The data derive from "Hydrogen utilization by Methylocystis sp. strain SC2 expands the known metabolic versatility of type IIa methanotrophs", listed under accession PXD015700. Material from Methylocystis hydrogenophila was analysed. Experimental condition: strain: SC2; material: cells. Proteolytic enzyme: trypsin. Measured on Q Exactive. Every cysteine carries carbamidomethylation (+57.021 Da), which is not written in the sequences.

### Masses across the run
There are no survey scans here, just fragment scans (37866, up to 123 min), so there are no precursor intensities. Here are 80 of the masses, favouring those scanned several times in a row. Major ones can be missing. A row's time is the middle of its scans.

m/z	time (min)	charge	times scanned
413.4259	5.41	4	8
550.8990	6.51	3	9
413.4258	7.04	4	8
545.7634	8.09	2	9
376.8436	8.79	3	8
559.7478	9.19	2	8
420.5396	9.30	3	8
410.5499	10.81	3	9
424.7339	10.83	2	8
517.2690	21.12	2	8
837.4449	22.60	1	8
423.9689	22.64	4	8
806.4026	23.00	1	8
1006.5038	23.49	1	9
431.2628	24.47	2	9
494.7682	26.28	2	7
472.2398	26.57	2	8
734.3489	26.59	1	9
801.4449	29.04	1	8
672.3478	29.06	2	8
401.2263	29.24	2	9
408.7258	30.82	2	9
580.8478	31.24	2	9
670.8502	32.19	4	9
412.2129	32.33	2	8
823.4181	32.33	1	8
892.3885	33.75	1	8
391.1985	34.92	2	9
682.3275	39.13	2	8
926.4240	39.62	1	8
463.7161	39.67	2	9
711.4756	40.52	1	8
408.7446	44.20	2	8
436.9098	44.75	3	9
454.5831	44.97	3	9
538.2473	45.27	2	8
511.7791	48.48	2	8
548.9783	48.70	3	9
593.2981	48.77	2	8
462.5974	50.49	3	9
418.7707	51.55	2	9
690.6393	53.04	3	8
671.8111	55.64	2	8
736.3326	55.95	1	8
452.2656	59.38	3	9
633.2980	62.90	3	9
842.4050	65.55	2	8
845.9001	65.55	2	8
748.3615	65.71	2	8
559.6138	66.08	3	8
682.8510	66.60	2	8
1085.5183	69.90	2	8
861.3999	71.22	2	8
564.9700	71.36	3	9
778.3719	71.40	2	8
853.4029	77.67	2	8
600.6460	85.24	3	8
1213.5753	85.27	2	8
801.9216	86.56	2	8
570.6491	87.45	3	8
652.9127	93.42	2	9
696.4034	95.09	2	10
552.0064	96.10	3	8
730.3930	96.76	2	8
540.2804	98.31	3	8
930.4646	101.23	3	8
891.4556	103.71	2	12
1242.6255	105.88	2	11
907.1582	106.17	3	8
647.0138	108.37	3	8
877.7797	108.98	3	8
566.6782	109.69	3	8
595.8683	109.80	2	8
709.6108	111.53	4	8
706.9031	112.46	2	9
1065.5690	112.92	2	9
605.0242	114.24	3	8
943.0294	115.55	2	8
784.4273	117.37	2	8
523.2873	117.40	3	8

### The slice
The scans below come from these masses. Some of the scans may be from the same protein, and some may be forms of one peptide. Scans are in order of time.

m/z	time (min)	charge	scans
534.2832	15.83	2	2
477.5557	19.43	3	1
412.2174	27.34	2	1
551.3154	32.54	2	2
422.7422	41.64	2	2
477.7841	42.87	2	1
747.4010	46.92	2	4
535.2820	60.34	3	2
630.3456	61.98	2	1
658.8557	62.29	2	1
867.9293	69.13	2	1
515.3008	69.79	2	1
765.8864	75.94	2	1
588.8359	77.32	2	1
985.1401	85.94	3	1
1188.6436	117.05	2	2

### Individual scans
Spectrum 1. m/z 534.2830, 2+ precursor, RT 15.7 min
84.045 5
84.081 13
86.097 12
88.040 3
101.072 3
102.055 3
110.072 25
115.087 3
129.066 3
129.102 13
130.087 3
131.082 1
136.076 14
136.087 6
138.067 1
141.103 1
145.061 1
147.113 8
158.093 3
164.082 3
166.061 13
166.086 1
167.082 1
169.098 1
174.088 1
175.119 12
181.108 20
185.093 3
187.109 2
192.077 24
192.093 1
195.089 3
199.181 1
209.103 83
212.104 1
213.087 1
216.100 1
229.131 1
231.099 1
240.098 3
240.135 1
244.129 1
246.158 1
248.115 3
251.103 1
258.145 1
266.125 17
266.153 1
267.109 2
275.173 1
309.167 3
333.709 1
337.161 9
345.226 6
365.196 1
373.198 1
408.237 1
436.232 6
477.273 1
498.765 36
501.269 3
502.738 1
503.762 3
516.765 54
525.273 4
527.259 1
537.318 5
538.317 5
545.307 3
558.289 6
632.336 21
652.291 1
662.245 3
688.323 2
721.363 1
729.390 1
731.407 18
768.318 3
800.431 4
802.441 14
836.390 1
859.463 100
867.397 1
Peptide call: unidentified

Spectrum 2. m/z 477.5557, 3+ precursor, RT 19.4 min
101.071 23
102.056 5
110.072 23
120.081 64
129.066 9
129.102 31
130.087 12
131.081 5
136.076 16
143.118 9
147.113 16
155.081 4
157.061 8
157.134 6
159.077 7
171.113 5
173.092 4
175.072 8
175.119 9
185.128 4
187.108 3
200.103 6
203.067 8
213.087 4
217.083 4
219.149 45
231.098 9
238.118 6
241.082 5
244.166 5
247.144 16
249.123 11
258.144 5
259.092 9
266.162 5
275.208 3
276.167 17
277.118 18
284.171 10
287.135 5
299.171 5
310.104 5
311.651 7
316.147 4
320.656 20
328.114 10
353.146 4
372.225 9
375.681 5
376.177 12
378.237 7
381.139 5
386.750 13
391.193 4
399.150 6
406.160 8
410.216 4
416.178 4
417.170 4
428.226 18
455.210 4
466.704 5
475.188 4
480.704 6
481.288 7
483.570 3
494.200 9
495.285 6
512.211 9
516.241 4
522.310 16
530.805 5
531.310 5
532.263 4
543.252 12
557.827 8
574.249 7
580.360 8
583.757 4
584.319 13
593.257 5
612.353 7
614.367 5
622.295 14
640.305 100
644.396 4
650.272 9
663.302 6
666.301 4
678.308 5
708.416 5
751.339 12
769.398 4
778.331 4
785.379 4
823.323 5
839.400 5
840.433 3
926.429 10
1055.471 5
Peptide call: VFEESAQPDGSHK
Conf.: 99%
Also possible: none
From: Uncharacterized protein (F7D13_14780, A0ABX6ELA6, Methylocystis rosea)
Ions assigned: 147.113: y1 | 284.171: y2 | 428.226: y4 | 543.252: y5 | 640.305: y6 | 320.656: y6++ | 839.400: y8 | 926.429: y9 | 1055.471: y10 | 666.301: y12++ | 247.144: b2 | 663.302: b6 | 129.102: y1-H2O | 130.087: y1-NH3 | 266.162: y2-H2O | 410.216: y4-H2O | 622.295: y6-H2O | 311.651: y6-H2O++ | 751.339: y7-NH3 | 375.681: y7-H2O++ | 455.210: y9-NH3++ | 583.757: y11-H2O++ | 574.249: b5-H2O | 219.149: a2 | 131.081: int(SA-CO) | 159.077: int(SA) | 200.103: int(AQ) | 213.087: int(PD) | 217.083: int(ES) | 231.098: int(EE-CO) | 241.082: int(EE-H2O) | 249.123: int(FE-CO) | 259.092: int(EE) | 277.118: int(FE) | 287.135: int(SAQ) | 406.160: int(FEE) | 416.178: int(ESAQ) | 494.200: int(PDGSH) | 101.071: Q immonium | 102.056: E immonium | 110.072: H immonium | 120.081: F immonium

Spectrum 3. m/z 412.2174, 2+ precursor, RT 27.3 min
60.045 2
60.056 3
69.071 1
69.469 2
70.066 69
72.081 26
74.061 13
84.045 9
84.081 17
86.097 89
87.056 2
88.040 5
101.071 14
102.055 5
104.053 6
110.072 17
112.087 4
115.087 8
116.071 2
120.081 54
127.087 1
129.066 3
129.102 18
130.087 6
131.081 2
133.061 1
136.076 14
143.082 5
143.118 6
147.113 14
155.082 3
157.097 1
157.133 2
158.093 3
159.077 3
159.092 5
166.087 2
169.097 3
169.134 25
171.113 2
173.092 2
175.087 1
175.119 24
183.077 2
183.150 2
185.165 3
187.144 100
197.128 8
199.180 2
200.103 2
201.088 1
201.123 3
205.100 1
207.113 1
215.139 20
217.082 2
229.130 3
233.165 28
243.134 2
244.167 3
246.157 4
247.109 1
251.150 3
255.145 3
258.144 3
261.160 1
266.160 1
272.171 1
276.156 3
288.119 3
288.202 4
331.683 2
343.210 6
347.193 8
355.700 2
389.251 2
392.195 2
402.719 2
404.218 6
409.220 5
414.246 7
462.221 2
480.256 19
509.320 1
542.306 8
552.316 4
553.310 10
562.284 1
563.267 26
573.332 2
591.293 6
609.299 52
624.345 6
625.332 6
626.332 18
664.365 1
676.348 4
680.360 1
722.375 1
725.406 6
Peptide call: TLEAYAR
Conf.: 95%
Also possible: none
From: FAD-dependent oxidoreductase (F7D13_05390, A0ABX6EFY3, Methylocystis rosea)
Ions assigned: 175.119: y1 | 246.157: y2 | 409.220: y3 | 480.256: y4 | 609.299: y5 | 215.139: b2 | 158.093: y1-NH3 | 229.130: y2-NH3 | 392.195: y3-NH3 | 591.293: y5-H2O | 197.128: b2-H2O | 74.061: a1 | 187.144: a2 | 84.045: E-H2O immonium | 86.097: L/I immonium | 102.055: E immonium | 112.087: R-NH3 immonium | 136.076: Y immonium

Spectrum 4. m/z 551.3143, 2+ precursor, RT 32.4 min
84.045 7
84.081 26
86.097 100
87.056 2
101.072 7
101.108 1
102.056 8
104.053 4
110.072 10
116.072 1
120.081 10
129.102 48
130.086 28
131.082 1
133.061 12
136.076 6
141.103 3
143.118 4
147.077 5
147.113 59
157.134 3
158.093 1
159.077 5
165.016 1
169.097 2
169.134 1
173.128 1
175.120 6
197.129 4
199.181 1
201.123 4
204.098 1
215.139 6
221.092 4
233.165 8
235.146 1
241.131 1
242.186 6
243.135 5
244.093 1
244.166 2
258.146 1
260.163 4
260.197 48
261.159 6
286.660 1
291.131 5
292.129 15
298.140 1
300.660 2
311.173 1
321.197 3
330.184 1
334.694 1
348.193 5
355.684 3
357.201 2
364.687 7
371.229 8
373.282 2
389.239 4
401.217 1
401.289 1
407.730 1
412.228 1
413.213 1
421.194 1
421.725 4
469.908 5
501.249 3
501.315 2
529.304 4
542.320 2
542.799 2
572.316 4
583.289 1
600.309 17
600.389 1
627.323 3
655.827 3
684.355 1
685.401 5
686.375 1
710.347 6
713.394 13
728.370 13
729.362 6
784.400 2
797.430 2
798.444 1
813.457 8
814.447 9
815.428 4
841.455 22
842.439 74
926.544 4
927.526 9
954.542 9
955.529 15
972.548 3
Peptide call: TRENVIEIK
Conf.: 90%
Also possible: none
From: NADH-quinone oxidoreductase subunit J (EHO51_00570, A0A3G8M0D1, Methylocystis rosea)
Ions assigned: 147.113: y1 | 260.197: y2 | 389.239: y3 | 600.309: b5 | 300.660: b5++ | 713.394: b6 | 357.201: b6++ | 842.439: b7 | 421.725: b7++ | 955.529: b8 | 129.102: y1-H2O | 130.086: y1-NH3 | 242.186: y2-H2O | 371.229: y3-H2O | 241.131: b2-NH3 | 583.289: b5-NH3 | 348.193: b6-H2O++ | 413.213: b7-NH3++ | 572.316: a5 | 685.401: a6 | 814.447: a7 | 927.526: a8 | 542.799: precursor-NH3++ | 215.139: int(IE-CO) | 243.135: int(IE) | 244.093: int(EN) | 84.045: E-H2O immonium | 84.081: K-NH3 immonium | 86.097: L/I immonium | 87.056: N immonium | 101.108: K immonium | 102.056: E immonium

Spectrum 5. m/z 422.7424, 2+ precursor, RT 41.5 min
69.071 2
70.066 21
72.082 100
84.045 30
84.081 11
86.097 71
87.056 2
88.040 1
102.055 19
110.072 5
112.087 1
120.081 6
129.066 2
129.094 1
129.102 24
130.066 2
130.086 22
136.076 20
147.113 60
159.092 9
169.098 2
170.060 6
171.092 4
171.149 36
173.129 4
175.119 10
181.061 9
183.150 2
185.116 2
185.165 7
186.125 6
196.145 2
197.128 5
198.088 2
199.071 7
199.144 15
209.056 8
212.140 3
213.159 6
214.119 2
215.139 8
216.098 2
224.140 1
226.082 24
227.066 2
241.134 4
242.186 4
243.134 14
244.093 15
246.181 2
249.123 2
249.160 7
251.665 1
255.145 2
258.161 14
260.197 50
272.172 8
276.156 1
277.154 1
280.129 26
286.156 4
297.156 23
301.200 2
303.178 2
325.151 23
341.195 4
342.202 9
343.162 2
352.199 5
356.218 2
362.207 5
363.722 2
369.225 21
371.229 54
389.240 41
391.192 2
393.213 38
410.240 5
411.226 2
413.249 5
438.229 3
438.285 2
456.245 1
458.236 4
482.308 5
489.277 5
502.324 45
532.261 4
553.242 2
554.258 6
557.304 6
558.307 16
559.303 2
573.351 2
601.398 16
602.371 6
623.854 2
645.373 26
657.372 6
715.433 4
Against scan 4, this peptide measures about 257.14 Da lighter. Recurring here: that scan's y1, y2 and y3. Shifted by that mass: scan 4's b5 to 343.162 (b3 here), b6 to 456.245 (b4 here).
Peptide call: ENVIEIK
Conf.: 99%
Also possible: none
From: NADH-quinone oxidoreductase subunit J (EHO51_00570, A0A3G8M0D1, Methylocystis rosea)
Ions assigned: 147.113: y1 | 260.197: y2 | 389.240: y3 | 502.324: y4 | 251.665: y4++ | 601.398: y5 | 301.200: y5++ | 715.433: y6 | 244.093: b2 | 343.162: b3 | 456.245: b4 | 129.102: y1-H2O | 130.086: y1-NH3 | 242.186: y2-H2O | 371.229: y3-H2O | 226.082: b2-H2O | 227.066: b2-NH3 | 325.151: b3-H2O | 102.055: a1 | 216.098: a2 | 185.165: int(VI-CO) | 186.125: int(NV-CO) | 213.159: int(VI) | 214.119: int(NV) | 215.139: int(IE-CO) | 243.134: int(IE) | 342.202: int(VIE) | 356.218: int(IEI) | 72.082: V immonium | 84.045: E-H2O immonium | 84.081: K-NH3 immonium | 86.097: L/I immonium | 87.056: N immonium

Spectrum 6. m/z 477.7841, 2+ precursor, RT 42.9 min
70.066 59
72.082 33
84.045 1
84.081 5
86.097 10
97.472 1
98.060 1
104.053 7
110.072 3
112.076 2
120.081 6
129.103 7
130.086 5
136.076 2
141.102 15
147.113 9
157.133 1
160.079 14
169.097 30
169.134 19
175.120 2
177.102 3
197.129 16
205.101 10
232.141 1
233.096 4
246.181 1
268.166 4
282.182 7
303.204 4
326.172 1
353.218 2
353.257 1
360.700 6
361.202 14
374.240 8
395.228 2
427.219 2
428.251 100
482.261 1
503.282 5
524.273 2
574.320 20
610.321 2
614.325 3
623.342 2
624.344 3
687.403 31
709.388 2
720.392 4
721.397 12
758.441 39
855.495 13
Peptide call: VPALAEAGVK
Conf.: 99%
Also possible: none
From: FAD-dependent oxidoreductase (F7D13_05390, A0ABX6EFY3, Methylocystis rosea)
Ions assigned: 147.113: y1 | 246.181: y2 | 303.204: y3 | 374.240: y4 | 503.282: y5 | 574.320: y6 | 687.403: y7 | 758.441: y8 | 855.495: y9 | 428.251: y9++ | 197.129: b2 | 268.166: b3 | 709.388: b8 | 129.103: y1-H2O | 130.086: y1-NH3 | 169.134: a2 | 141.102: int(PA-CO) | 169.097: int(PA) | 282.182: int(PAL) | 353.218: int(PALA) | 482.261: int(PALAE) | 70.066: P immonium | 72.082: V immonium | 84.045: E-H2O immonium | 84.081: K-NH3 immonium | 86.097: L/I immonium
Another precursor seems to contribute: MTPVETFK/2 at m/z 476.74, with 233.096: b2 | 395.228: y3 | 524.273: y4 | 623.342: y5 | 720.392: y6

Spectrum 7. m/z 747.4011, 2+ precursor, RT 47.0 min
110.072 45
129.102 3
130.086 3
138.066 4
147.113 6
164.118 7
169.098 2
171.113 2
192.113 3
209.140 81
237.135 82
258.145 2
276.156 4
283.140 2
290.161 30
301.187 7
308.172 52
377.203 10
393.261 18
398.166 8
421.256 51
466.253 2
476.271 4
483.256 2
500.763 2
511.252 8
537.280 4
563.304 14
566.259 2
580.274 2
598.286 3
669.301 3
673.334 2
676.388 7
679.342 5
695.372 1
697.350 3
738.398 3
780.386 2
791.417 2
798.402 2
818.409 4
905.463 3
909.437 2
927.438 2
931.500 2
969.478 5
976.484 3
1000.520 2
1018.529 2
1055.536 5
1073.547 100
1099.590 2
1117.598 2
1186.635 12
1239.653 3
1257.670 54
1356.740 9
Peptide call: unidentified

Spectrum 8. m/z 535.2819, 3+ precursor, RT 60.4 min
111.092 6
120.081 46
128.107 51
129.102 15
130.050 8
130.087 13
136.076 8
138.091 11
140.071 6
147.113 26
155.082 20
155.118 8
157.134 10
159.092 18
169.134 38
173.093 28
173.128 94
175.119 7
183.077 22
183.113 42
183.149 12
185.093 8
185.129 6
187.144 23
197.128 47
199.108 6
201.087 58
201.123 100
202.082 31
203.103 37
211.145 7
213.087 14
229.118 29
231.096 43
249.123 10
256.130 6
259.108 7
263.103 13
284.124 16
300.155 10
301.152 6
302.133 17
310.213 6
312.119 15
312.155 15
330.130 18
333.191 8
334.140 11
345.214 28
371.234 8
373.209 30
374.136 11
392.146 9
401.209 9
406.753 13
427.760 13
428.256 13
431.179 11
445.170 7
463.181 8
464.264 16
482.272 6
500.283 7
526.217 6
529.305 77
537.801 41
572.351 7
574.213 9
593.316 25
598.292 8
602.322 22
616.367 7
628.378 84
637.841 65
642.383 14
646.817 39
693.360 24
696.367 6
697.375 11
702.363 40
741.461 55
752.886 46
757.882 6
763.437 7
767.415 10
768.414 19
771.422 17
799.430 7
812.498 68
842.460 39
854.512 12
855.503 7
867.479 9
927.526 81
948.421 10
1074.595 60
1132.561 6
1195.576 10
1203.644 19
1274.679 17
Peptide call: VTEAEFDAIVRPEK
Conf.: 99%
Also possible: none
From: a variant or close relative of Fumarate hydratase class II (fumC, A0A3G8M7D9, Methylocystis rosea)
Ions assigned: 147.113: y1 | 373.209: y3 | 529.305: y4 | 628.378: y5 | 741.461: y6 | 371.234: y6++ | 812.498: y7 | 406.753: y7++ | 927.526: y8 | 464.264: y8++ | 1074.595: y9 | 537.801: y9++ | 1203.644: y10 | 602.322: y10++ | 1274.679: y11 | 637.841: y11++ | 702.363: y12++ | 752.886: y13++ | 201.123: b2 | 129.102: y1-H2O | 130.087: y1-NH3 | 593.316: y10-H2O++ | 693.360: y12-H2O++ | 183.113: b2-H2O | 312.155: b3-H2O | 173.128: a2 | 157.134: int(AI-CO) | 173.093: int(EA-CO) | 183.077: int(EA-H2O) | 185.129: int(AI) | 201.087: int(EA) | 203.103: int(TE-CO) | 213.087: int(TE-H2O) | 231.096: int(TE) | 263.103: int(FD) | 284.124: int(TEA-H2O) | 302.133: int(TEA) | 312.119: int(EAE-H2O) | 330.130: int(EAE) | 334.140: int(FDA) | 374.136: int(EFD-H2O) | 392.146: int(EFD) | 431.179: int(TEAE) | 463.181: int(AEFD) | 482.272: int(VRPE) | 120.081: F immonium
Another precursor seems to contribute: DLAEIPDAVK/2 at m/z 535.79, with 229.118: b2 | 300.155: b3 | 642.383: y6 | 771.422: y7 | 842.460: y8

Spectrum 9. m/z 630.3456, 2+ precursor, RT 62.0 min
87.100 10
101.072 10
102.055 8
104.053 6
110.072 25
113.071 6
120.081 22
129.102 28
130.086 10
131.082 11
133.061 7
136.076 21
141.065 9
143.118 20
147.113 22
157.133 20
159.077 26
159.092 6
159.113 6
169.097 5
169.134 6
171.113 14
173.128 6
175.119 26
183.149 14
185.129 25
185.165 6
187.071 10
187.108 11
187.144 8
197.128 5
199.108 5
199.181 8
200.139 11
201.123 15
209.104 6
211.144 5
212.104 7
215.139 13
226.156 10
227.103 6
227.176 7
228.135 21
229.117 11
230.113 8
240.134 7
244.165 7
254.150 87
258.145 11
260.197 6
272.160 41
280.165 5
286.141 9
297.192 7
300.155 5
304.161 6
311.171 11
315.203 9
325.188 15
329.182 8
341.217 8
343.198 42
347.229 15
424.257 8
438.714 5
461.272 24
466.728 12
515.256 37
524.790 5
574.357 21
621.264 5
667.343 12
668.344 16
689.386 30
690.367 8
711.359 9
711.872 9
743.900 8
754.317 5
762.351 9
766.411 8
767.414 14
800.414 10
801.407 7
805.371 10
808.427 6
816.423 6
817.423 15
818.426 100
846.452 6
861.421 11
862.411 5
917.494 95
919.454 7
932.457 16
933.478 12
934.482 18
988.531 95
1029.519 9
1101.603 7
Peptide call: GTIAVEDINSLK
Conf.: 99%
Also possible: none
From: NADH-quinone oxidoreductase subunit K (nuoK, A0A9W6GTA4, Methylocystis echinoides)
Ions assigned: 147.113: y1 | 260.197: y2 | 347.229: y3 | 461.272: y4 | 574.357: y5 | 689.386: y6 | 818.426: y7 | 917.494: y8 | 988.531: y9 | 159.077: b2 | 272.160: b3 | 343.198: b4 | 129.102: y1-H2O | 130.086: y1-NH3 | 800.414: y7-H2O | 141.065: b2-H2O | 254.150: b3-H2O | 325.188: b4-H2O | 424.257: b5-H2O | 131.082: a2 | 244.165: a3 | 315.203: a4 | 143.118: int(AV-CO) | 157.133: int(IA-CO) | 171.113: int(AV) | 173.128: int(SL-CO) | 185.129: int(IA) | 187.144: int(TI-CO) | 197.128: int(TI-H2O) | 200.139: int(IN-CO) | 201.123: int(SL) | 215.139: int(TI) | 228.135: int(IN) | 229.117: int(VE) | 300.155: int(AVE) | 102.055: E immonium

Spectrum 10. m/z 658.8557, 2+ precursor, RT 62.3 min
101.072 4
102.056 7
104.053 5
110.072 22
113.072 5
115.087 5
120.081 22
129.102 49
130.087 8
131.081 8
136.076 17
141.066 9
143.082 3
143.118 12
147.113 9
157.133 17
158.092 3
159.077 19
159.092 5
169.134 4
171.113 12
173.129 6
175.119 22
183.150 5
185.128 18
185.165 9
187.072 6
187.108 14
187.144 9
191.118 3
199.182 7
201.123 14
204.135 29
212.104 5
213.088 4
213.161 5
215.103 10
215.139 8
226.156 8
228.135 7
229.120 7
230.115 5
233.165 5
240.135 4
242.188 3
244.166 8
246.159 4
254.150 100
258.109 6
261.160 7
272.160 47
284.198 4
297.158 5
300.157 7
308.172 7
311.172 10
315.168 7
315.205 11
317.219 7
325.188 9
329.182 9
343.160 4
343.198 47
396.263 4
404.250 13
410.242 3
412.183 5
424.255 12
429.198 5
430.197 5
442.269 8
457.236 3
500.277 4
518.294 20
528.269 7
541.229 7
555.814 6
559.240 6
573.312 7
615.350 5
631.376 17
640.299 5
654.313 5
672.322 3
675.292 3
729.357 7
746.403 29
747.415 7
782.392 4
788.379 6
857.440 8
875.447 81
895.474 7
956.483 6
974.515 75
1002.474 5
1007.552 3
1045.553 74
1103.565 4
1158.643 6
Against scan 9, this peptide measures about 57.02 Da heavier. The peaks in common include that scan's b2, b3 and b4. Shifted by that mass: that scan's y1 to 204.135 (y2 here), y2 to 317.219 (y3 here), y3 to 404.250 (y4 here), y4 to 518.294 (y5 here), y5 to 631.376 (y6 here).
Peptide call: GTIAVEDINSLKG
Conf.: 99%
Also possible: none
From: NADH-quinone oxidoreductase subunit K (nuoK, A0A9W6GTA4, Methylocystis echinoides)
Ions assigned: 204.135: y2 | 317.219: y3 | 404.250: y4 | 518.294: y5 | 631.376: y6 | 746.403: y7 | 875.447: y8 | 974.515: y9 | 1045.553: y10 | 1158.643: y11 | 159.077: b2 | 272.160: b3 | 343.198: b4 | 442.269: b5 | 187.108: y2-NH3 | 857.440: y8-H2O | 141.066: b2-H2O | 254.150: b3-H2O | 325.188: b4-H2O | 424.255: b5-H2O | 131.081: a2 | 244.166: a3 | 315.205: a4 | 143.118: int(AV-CO) | 157.133: int(IA-CO) | 171.113: int(AV) | 173.129: int(SL-CO) | 185.128: int(IA) | 187.144: int(TI-CO) | 201.123: int(SL) | 215.139: int(TI) | 228.135: int(IN) | 229.120: int(VE) | 242.188: int(LK) | 284.198: int(IAV) | 297.158: int(INS-H2O) | 300.157: int(AVE) | 315.168: int(INS) | 343.160: int(DIN) | 102.056: E immonium

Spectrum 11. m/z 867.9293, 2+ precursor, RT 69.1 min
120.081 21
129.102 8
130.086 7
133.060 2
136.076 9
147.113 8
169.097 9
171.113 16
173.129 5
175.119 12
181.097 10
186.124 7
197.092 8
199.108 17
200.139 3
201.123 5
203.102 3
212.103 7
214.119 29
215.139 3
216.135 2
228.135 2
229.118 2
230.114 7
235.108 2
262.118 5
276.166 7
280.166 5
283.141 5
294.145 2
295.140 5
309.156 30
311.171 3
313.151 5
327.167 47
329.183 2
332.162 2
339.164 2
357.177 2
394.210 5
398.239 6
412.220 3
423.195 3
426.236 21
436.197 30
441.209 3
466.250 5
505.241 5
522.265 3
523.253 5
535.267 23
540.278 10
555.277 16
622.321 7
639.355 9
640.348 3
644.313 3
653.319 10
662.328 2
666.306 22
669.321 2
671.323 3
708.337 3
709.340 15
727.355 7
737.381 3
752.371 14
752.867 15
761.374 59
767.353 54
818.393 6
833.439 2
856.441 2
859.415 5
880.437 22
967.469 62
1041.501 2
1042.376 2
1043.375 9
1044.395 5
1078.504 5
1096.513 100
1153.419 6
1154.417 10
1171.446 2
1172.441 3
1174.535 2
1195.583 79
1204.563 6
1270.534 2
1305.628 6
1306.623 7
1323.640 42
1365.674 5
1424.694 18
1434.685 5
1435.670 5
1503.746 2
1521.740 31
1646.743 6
Peptide call: VNPTQVESLTMVCTR
Conf.: 99%
Also possible: none
From: Fumarate hydratase class II (fumC, A0A3G8M7D9, Methylocystis rosea)
Ions assigned: 175.119: y1 | 276.166: y2 | 436.197: y3 | 535.267: y4 | 666.306: y5 | 767.353: y6 | 880.437: y7 | 967.469: y8 | 1096.513: y9 | 1195.583: y10 | 1323.640: y11 | 662.328: y11++ | 1424.694: y12 | 1521.740: y13 | 761.374: y13++ | 818.393: y14++ | 214.119: b2 | 311.171: b3 | 412.220: b4 | 540.278: b5 | 1078.504: y9-H2O | 1305.628: y11-H2O | 1306.623: y11-NH3 | 653.319: y11-H2O++ | 752.371: y13-H2O++ | 752.867: y13-NH3++ | 197.092: b2-NH3 | 294.145: b3-NH3 | 394.210: b4-H2O | 522.265: b5-H2O | 523.253: b5-NH3 | 622.321: b6-NH3 | 186.124: a2 | 859.415: precursor-NH3++ | 171.113: int(PT-CO) | 173.129: int(SL-CO) | 181.097: int(PT-H2O) | 199.108: int(PT) | 200.139: int(QV-CO) | 201.123: int(SL) | 212.103: int(NP) | 215.139: int(LT) | 228.135: int(QV) | 229.118: int(VE) | 230.114: int(TQ) | 295.140: int(NPT-H2O) | 309.156: int(PTQ-H2O) | 313.151: int(NPT) | 327.167: int(PTQ) | 329.183: int(TQV) | 332.162: int(TMV) | 339.164: int(QVE-H2O) | 357.177: int(QVE) | 426.236: int(PTQV) | 441.209: int(NPTQ) | 555.277: int(PTQVE)

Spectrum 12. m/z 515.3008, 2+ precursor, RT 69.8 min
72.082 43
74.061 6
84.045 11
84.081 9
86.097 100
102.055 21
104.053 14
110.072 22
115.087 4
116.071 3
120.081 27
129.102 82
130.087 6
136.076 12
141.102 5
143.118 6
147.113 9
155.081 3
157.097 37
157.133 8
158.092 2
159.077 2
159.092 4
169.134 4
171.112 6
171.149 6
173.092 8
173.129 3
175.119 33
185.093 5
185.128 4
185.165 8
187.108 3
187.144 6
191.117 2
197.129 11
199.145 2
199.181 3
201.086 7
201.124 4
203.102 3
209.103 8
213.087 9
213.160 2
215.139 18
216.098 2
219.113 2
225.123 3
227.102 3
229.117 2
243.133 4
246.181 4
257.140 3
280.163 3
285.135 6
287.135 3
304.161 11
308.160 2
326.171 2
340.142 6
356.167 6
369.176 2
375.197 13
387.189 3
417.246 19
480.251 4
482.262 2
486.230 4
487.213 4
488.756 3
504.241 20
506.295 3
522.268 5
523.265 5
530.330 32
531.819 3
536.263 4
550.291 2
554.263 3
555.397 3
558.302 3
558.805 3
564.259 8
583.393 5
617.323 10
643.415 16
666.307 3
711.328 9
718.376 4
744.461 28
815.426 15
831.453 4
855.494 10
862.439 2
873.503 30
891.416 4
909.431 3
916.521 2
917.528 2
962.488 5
Peptide call: GVETLLIER
Conf.: 99%
Also possible: none
From: FAD-dependent oxidoreductase (F7D13_05390, A0ABX6EFY3, Methylocystis rosea)
Ions assigned: 175.119: y1 | 304.161: y2 | 417.246: y3 | 530.330: y4 | 643.415: y5 | 744.461: y6 | 873.503: y7 | 157.097: b2 | 387.189: b4 | 158.092: y1-NH3 | 287.135: y2-NH3 | 369.176: b4-H2O | 482.262: b5-H2O | 129.102: a2 | 506.295: precursor-H2O++ | 187.144: int(TL-CO) | 197.129: int(TL-H2O) | 201.124: int(VE-CO) | 215.139: int(TL) | 225.123: int(IE-H2O) | 229.117: int(VE) | 243.133: int(IE) | 72.082: V immonium | 74.061: T immonium | 84.045: E-H2O immonium | 86.097: L/I immonium | 102.055: E immonium

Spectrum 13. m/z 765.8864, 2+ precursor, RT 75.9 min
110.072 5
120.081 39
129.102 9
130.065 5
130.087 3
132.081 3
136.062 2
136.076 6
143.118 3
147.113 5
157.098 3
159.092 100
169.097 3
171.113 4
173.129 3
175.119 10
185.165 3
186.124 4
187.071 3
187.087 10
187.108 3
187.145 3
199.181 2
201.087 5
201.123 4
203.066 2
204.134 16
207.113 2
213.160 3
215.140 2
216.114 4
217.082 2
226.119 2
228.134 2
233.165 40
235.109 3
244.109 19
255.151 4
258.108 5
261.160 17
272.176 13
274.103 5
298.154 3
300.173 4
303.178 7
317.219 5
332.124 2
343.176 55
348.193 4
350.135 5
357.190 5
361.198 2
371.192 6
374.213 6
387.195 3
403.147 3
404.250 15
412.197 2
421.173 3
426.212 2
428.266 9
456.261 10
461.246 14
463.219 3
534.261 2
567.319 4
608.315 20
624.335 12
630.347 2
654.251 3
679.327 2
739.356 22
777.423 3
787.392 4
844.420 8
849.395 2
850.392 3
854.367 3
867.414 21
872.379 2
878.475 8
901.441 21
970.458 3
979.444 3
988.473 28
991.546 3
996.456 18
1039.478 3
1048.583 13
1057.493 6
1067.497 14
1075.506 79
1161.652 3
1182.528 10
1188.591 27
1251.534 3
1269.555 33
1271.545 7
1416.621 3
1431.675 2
Peptide call: VGWLSSGGYGYSIGK
Conf.: 90%
Also possible: none
From: FAD-dependent oxidoreductase (F7D13_05390, A0ABX6EFY3, Methylocystis rosea)
Ions assigned: 147.113: y1 | 204.134: y2 | 317.219: y3 | 404.250: y4 | 567.319: y5 | 624.335: y6 | 787.392: y7 | 844.420: y8 | 901.441: y9 | 988.473: y10 | 1075.506: y11 | 1188.591: y12 | 157.098: b2 | 343.176: b3 | 456.261: b4 | 130.087: y1-NH3 | 186.124: y2-H2O | 187.108: y2-NH3 | 970.458: y10-H2O | 1057.493: y11-H2O | 679.327: y13-NH3++ | 129.102: a2 | 428.266: a4 | 143.118: int(IG-CO) | 171.113: int(IG) | 173.129: int(LS-CO) | 201.123: int(LS) | 216.114: int(GW-CO) | 244.109: int(GW) | 272.176: int(WL-CO) | 300.173: int(WL) | 357.190: int(GWL) | 136.076: Y immonium | 159.092: W immonium

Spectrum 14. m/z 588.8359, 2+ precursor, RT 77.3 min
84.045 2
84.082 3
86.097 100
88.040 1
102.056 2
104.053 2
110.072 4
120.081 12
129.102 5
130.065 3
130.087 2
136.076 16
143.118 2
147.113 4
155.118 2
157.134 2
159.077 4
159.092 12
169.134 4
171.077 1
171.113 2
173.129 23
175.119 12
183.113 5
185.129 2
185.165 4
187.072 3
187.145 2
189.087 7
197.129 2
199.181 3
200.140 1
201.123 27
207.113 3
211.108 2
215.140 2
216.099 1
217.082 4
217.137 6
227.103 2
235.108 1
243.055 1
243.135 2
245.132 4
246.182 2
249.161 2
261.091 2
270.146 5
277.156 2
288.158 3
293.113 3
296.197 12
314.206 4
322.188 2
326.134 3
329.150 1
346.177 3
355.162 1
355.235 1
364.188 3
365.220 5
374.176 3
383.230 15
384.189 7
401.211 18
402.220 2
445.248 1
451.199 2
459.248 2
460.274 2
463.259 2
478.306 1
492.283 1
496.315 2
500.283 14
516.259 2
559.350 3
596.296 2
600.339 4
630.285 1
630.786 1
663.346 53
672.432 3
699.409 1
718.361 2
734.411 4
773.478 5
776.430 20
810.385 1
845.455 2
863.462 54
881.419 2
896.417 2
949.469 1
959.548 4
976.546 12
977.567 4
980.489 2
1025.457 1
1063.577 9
Peptide call: LSISIYVPER
Conf.: 99%
Also possible: none
From: Uncharacterized protein (F7D13_14780, A0ABX6ELA6, Methylocystis rosea)
Ions assigned: 175.119: y1 | 401.211: y3 | 500.283: y4 | 663.346: y5 | 776.430: y6 | 863.462: y7 | 976.546: y8 | 1063.577: y9 | 201.123: b2 | 314.206: b3 | 384.189: y3-NH3 | 845.455: y7-H2O | 183.113: b2-H2O | 296.197: b3-H2O | 383.230: b4-H2O | 496.315: b5-H2O | 173.129: a2 | 169.134: int(VP-CO) | 197.129: int(VP) | 227.103: int(PE) | 249.161: int(IY-CO) | 270.146: int(SIS-H2O) | 277.156: int(IY) | 288.158: int(SIS) | 346.177: int(SIY-H2O) | 364.188: int(SIY) | 84.045: E-H2O immonium | 86.097: L/I immonium | 102.056: E immonium | 136.076: Y immonium

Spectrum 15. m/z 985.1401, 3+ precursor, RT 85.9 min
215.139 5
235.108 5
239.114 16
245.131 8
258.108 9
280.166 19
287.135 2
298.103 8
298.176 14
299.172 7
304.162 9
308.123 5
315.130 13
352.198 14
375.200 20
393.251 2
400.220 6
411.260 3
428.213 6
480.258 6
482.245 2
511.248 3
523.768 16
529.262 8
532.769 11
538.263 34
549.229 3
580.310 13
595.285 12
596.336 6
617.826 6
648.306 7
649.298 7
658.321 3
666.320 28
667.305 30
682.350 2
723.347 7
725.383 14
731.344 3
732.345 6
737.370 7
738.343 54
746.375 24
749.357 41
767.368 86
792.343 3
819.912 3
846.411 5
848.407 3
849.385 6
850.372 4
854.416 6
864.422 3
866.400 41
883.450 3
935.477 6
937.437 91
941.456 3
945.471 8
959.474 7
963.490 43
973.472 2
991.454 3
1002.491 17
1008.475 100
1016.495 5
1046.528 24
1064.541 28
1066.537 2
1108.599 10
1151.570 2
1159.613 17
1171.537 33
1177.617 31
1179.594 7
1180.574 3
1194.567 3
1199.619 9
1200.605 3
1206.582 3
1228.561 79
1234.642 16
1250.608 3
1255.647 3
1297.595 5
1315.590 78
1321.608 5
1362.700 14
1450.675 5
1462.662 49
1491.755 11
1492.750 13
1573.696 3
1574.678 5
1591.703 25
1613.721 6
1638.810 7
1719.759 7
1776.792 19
Peptide call: THLQDATPVTLGQEFSGYAAQAEYAER
Conf.: 99%
Also possible: none
From: Fumarate hydratase class II (fumC, A0A3G8M7D9, Methylocystis rosea)
Ions assigned: 304.162: y2 | 375.200: y3 | 538.263: y4 | 667.305: y5 | 738.343: y6 | 866.400: y7 | 937.437: y8 | 1008.475: y9 | 1171.537: y10 | 1228.561: y11 | 1315.590: y12 | 1462.662: y13 | 1591.703: y14 | 1719.759: y15 | 1776.792: y16 | 239.114: b2 | 352.198: b3 | 480.258: b4 | 595.285: b5 | 666.320: b6 | 767.368: b7 | 864.422: b8 | 963.490: b9 | 482.245: b9++ | 1064.541: b10 | 532.769: b10++ | 1177.617: b11 | 1234.642: b12 | 617.826: b12++ | 1362.700: b13 | 1491.755: b14 | 746.375: b14++ | 1638.810: b15 | 819.912: b15++ | 973.472: b18++ | 287.135: y2-NH3 | 991.454: y9-NH3 | 1573.696: y14-H2O | 1574.678: y14-NH3 | 648.306: b6-H2O | 649.298: b6-NH3 | 749.357: b7-H2O | 846.411: b8-H2O | 945.471: b9-H2O | 1046.528: b10-H2O | 523.768: b10-H2O++ | 1159.613: b11-H2O | 580.310: b11-H2O++ | 737.370: b14-H2O++ | 854.416: b16-H2O++ | 215.139: int(TL) | 235.108: int(FS) | 258.108: int(QE) | 280.166: int(TPV-H2O) | 298.176: int(TPV) | 299.172: int(LGQ) | 308.123: int(SGY) | 315.130: int(QDA) | 400.220: int(TLGQ) | 411.260: int(PVTL) | 428.213: int(LQDA) | 596.336: int(PVTLGQ) | 1492.750: b14 isotope

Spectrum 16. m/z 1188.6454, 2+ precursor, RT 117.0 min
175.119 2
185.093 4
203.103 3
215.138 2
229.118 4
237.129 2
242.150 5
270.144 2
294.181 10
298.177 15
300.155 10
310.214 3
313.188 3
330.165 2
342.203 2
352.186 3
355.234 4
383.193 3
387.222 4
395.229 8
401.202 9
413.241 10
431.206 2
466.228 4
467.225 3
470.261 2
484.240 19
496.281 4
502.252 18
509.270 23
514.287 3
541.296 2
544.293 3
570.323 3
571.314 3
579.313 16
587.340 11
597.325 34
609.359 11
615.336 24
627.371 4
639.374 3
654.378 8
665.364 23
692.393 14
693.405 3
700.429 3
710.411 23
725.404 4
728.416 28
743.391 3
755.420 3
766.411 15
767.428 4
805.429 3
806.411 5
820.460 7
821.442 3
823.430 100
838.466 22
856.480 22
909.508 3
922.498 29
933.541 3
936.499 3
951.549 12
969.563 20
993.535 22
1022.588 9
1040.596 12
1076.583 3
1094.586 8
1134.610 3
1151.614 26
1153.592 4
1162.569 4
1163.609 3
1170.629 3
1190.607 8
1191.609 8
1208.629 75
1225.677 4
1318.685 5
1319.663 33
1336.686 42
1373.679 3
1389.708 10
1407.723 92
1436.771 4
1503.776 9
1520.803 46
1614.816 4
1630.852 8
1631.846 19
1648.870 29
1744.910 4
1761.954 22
Peptide call: TTLADLLQLAQGGTAVGTGVNTFK
Conf.: 99%
Also possible: none
From: Fumarate hydratase class II (fumC, A0A3G8M7D9, Methylocystis rosea)
Ions assigned: 294.181: y2 | 395.229: y3 | 509.270: y4 | 665.364: y6 | 766.411: y7 | 823.430: y8 | 922.498: y9 | 993.535: y10 | 1094.586: y11 | 1151.614: y12 | 1208.629: y13 | 1336.686: y14 | 1407.723: y15 | 1520.803: y16 | 1648.870: y17 | 1761.954: y18 | 203.103: b2 | 387.222: b4 | 502.252: b5 | 615.336: b6 | 728.416: b7 | 856.480: b8 | 969.563: b9 | 1040.596: b10 | 1225.677: b12 | 805.429: y8-H2O | 806.411: y8-NH3 | 1076.583: y11-H2O | 1190.607: y13-H2O | 1191.609: y13-NH3 | 1318.685: y14-H2O | 1319.663: y14-NH3 | 1389.708: y15-H2O | 1503.776: y16-NH3 | 1630.852: y17-H2O | 1631.846: y17-NH3 | 1744.910: y18-NH3 | 185.093: b2-H2O | 298.177: b3-H2O | 484.240: b5-H2O | 597.325: b6-H2O | 710.411: b7-H2O | 838.466: b8-H2O | 951.549: b9-H2O | 1022.588: b10-H2O | 1436.771: b15-H2O | 587.340: a6 | 700.429: a7 | 215.138: int(TL) | 229.118: int(DL) | 242.150: int(LQ) | 300.155: int(LAD) | 313.188: int(QLA) | 342.203: int(DLL) | 355.234: int(LLQ) | 401.202: int(TLAD) | 413.241: int(LADL) | 470.261: int(DLLQ)

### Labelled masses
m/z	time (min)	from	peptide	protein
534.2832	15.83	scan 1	no label	-
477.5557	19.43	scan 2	VFEESAQPDGSHK	Uncharacterized protein (A0ABX6ELA6)
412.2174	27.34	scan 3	TLEAYAR	FAD-dependent oxidoreductase (A0ABX6EFY3)
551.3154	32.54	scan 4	TRENVIEIK	NADH-quinone oxidoreductase subunit J (A0A3G8M0D1)
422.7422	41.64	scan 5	ENVIEIK	NADH-quinone oxidoreductase subunit J (A0A3G8M0D1)
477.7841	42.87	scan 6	VPALAEAGVK	FAD-dependent oxidoreductase (A0ABX6EFY3)
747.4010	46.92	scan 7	no label	-
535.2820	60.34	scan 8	VTEAEFDAIVRPEK	a variant or close relative of fumC
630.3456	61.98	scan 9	GTIAVEDINSLK	nuoK
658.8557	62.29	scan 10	GTIAVEDINSLKG	nuoK
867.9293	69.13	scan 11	VNPTQVESLTMVCTR	fumC
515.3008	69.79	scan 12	GVETLLIER	FAD-dependent oxidoreductase (A0ABX6EFY3)
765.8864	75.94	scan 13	VGWLSSGGYGYSIGK	FAD-dependent oxidoreductase (A0ABX6EFY3)
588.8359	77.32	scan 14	LSISIYVPER	Uncharacterized protein (A0ABX6ELA6)
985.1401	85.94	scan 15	THLQDATPVTLGQEFSGYAAQAEYAER	fumC
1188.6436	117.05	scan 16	TTLADLLQLAQGGTAVGTGVNTFK	fumC

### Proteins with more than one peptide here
- Scans 2 and 14: 2 peptides of Uncharacterized protein (F7D13_14780, A0ABX6ELA6, Methylocystis rosea). These scans cover residues 82-94 and 162-171 of its 331 residues.
- Scans 3, 6, 12 and 13: 4 peptides of FAD-dependent oxidoreductase (F7D13_05390, A0ABX6EFY3, Methylocystis rosea). These scans cover residues 30-38, 305-314, 396-402 and 750-764 of its 815 residues.
- Scans 4 and 5: 2 peptides of NADH-quinone oxidoreductase subunit J (EHO51_00570, A0A3G8M0D1, Methylocystis rosea). These scans cover residues 184-192 of its 200 residues.
- Scans 8, 11, 15 and 16: 4 peptides of Fumarate hydratase class II (fumC, A0A3G8M7D9, Methylocystis rosea) or of its close relatives.
- Scans 9 and 10: 2 peptides of NADH-quinone oxidoreductase subunit K (nuoK, A0A9W6GTA4, Methylocystis echinoides). These scans cover residues 91-103 of its 103 residues.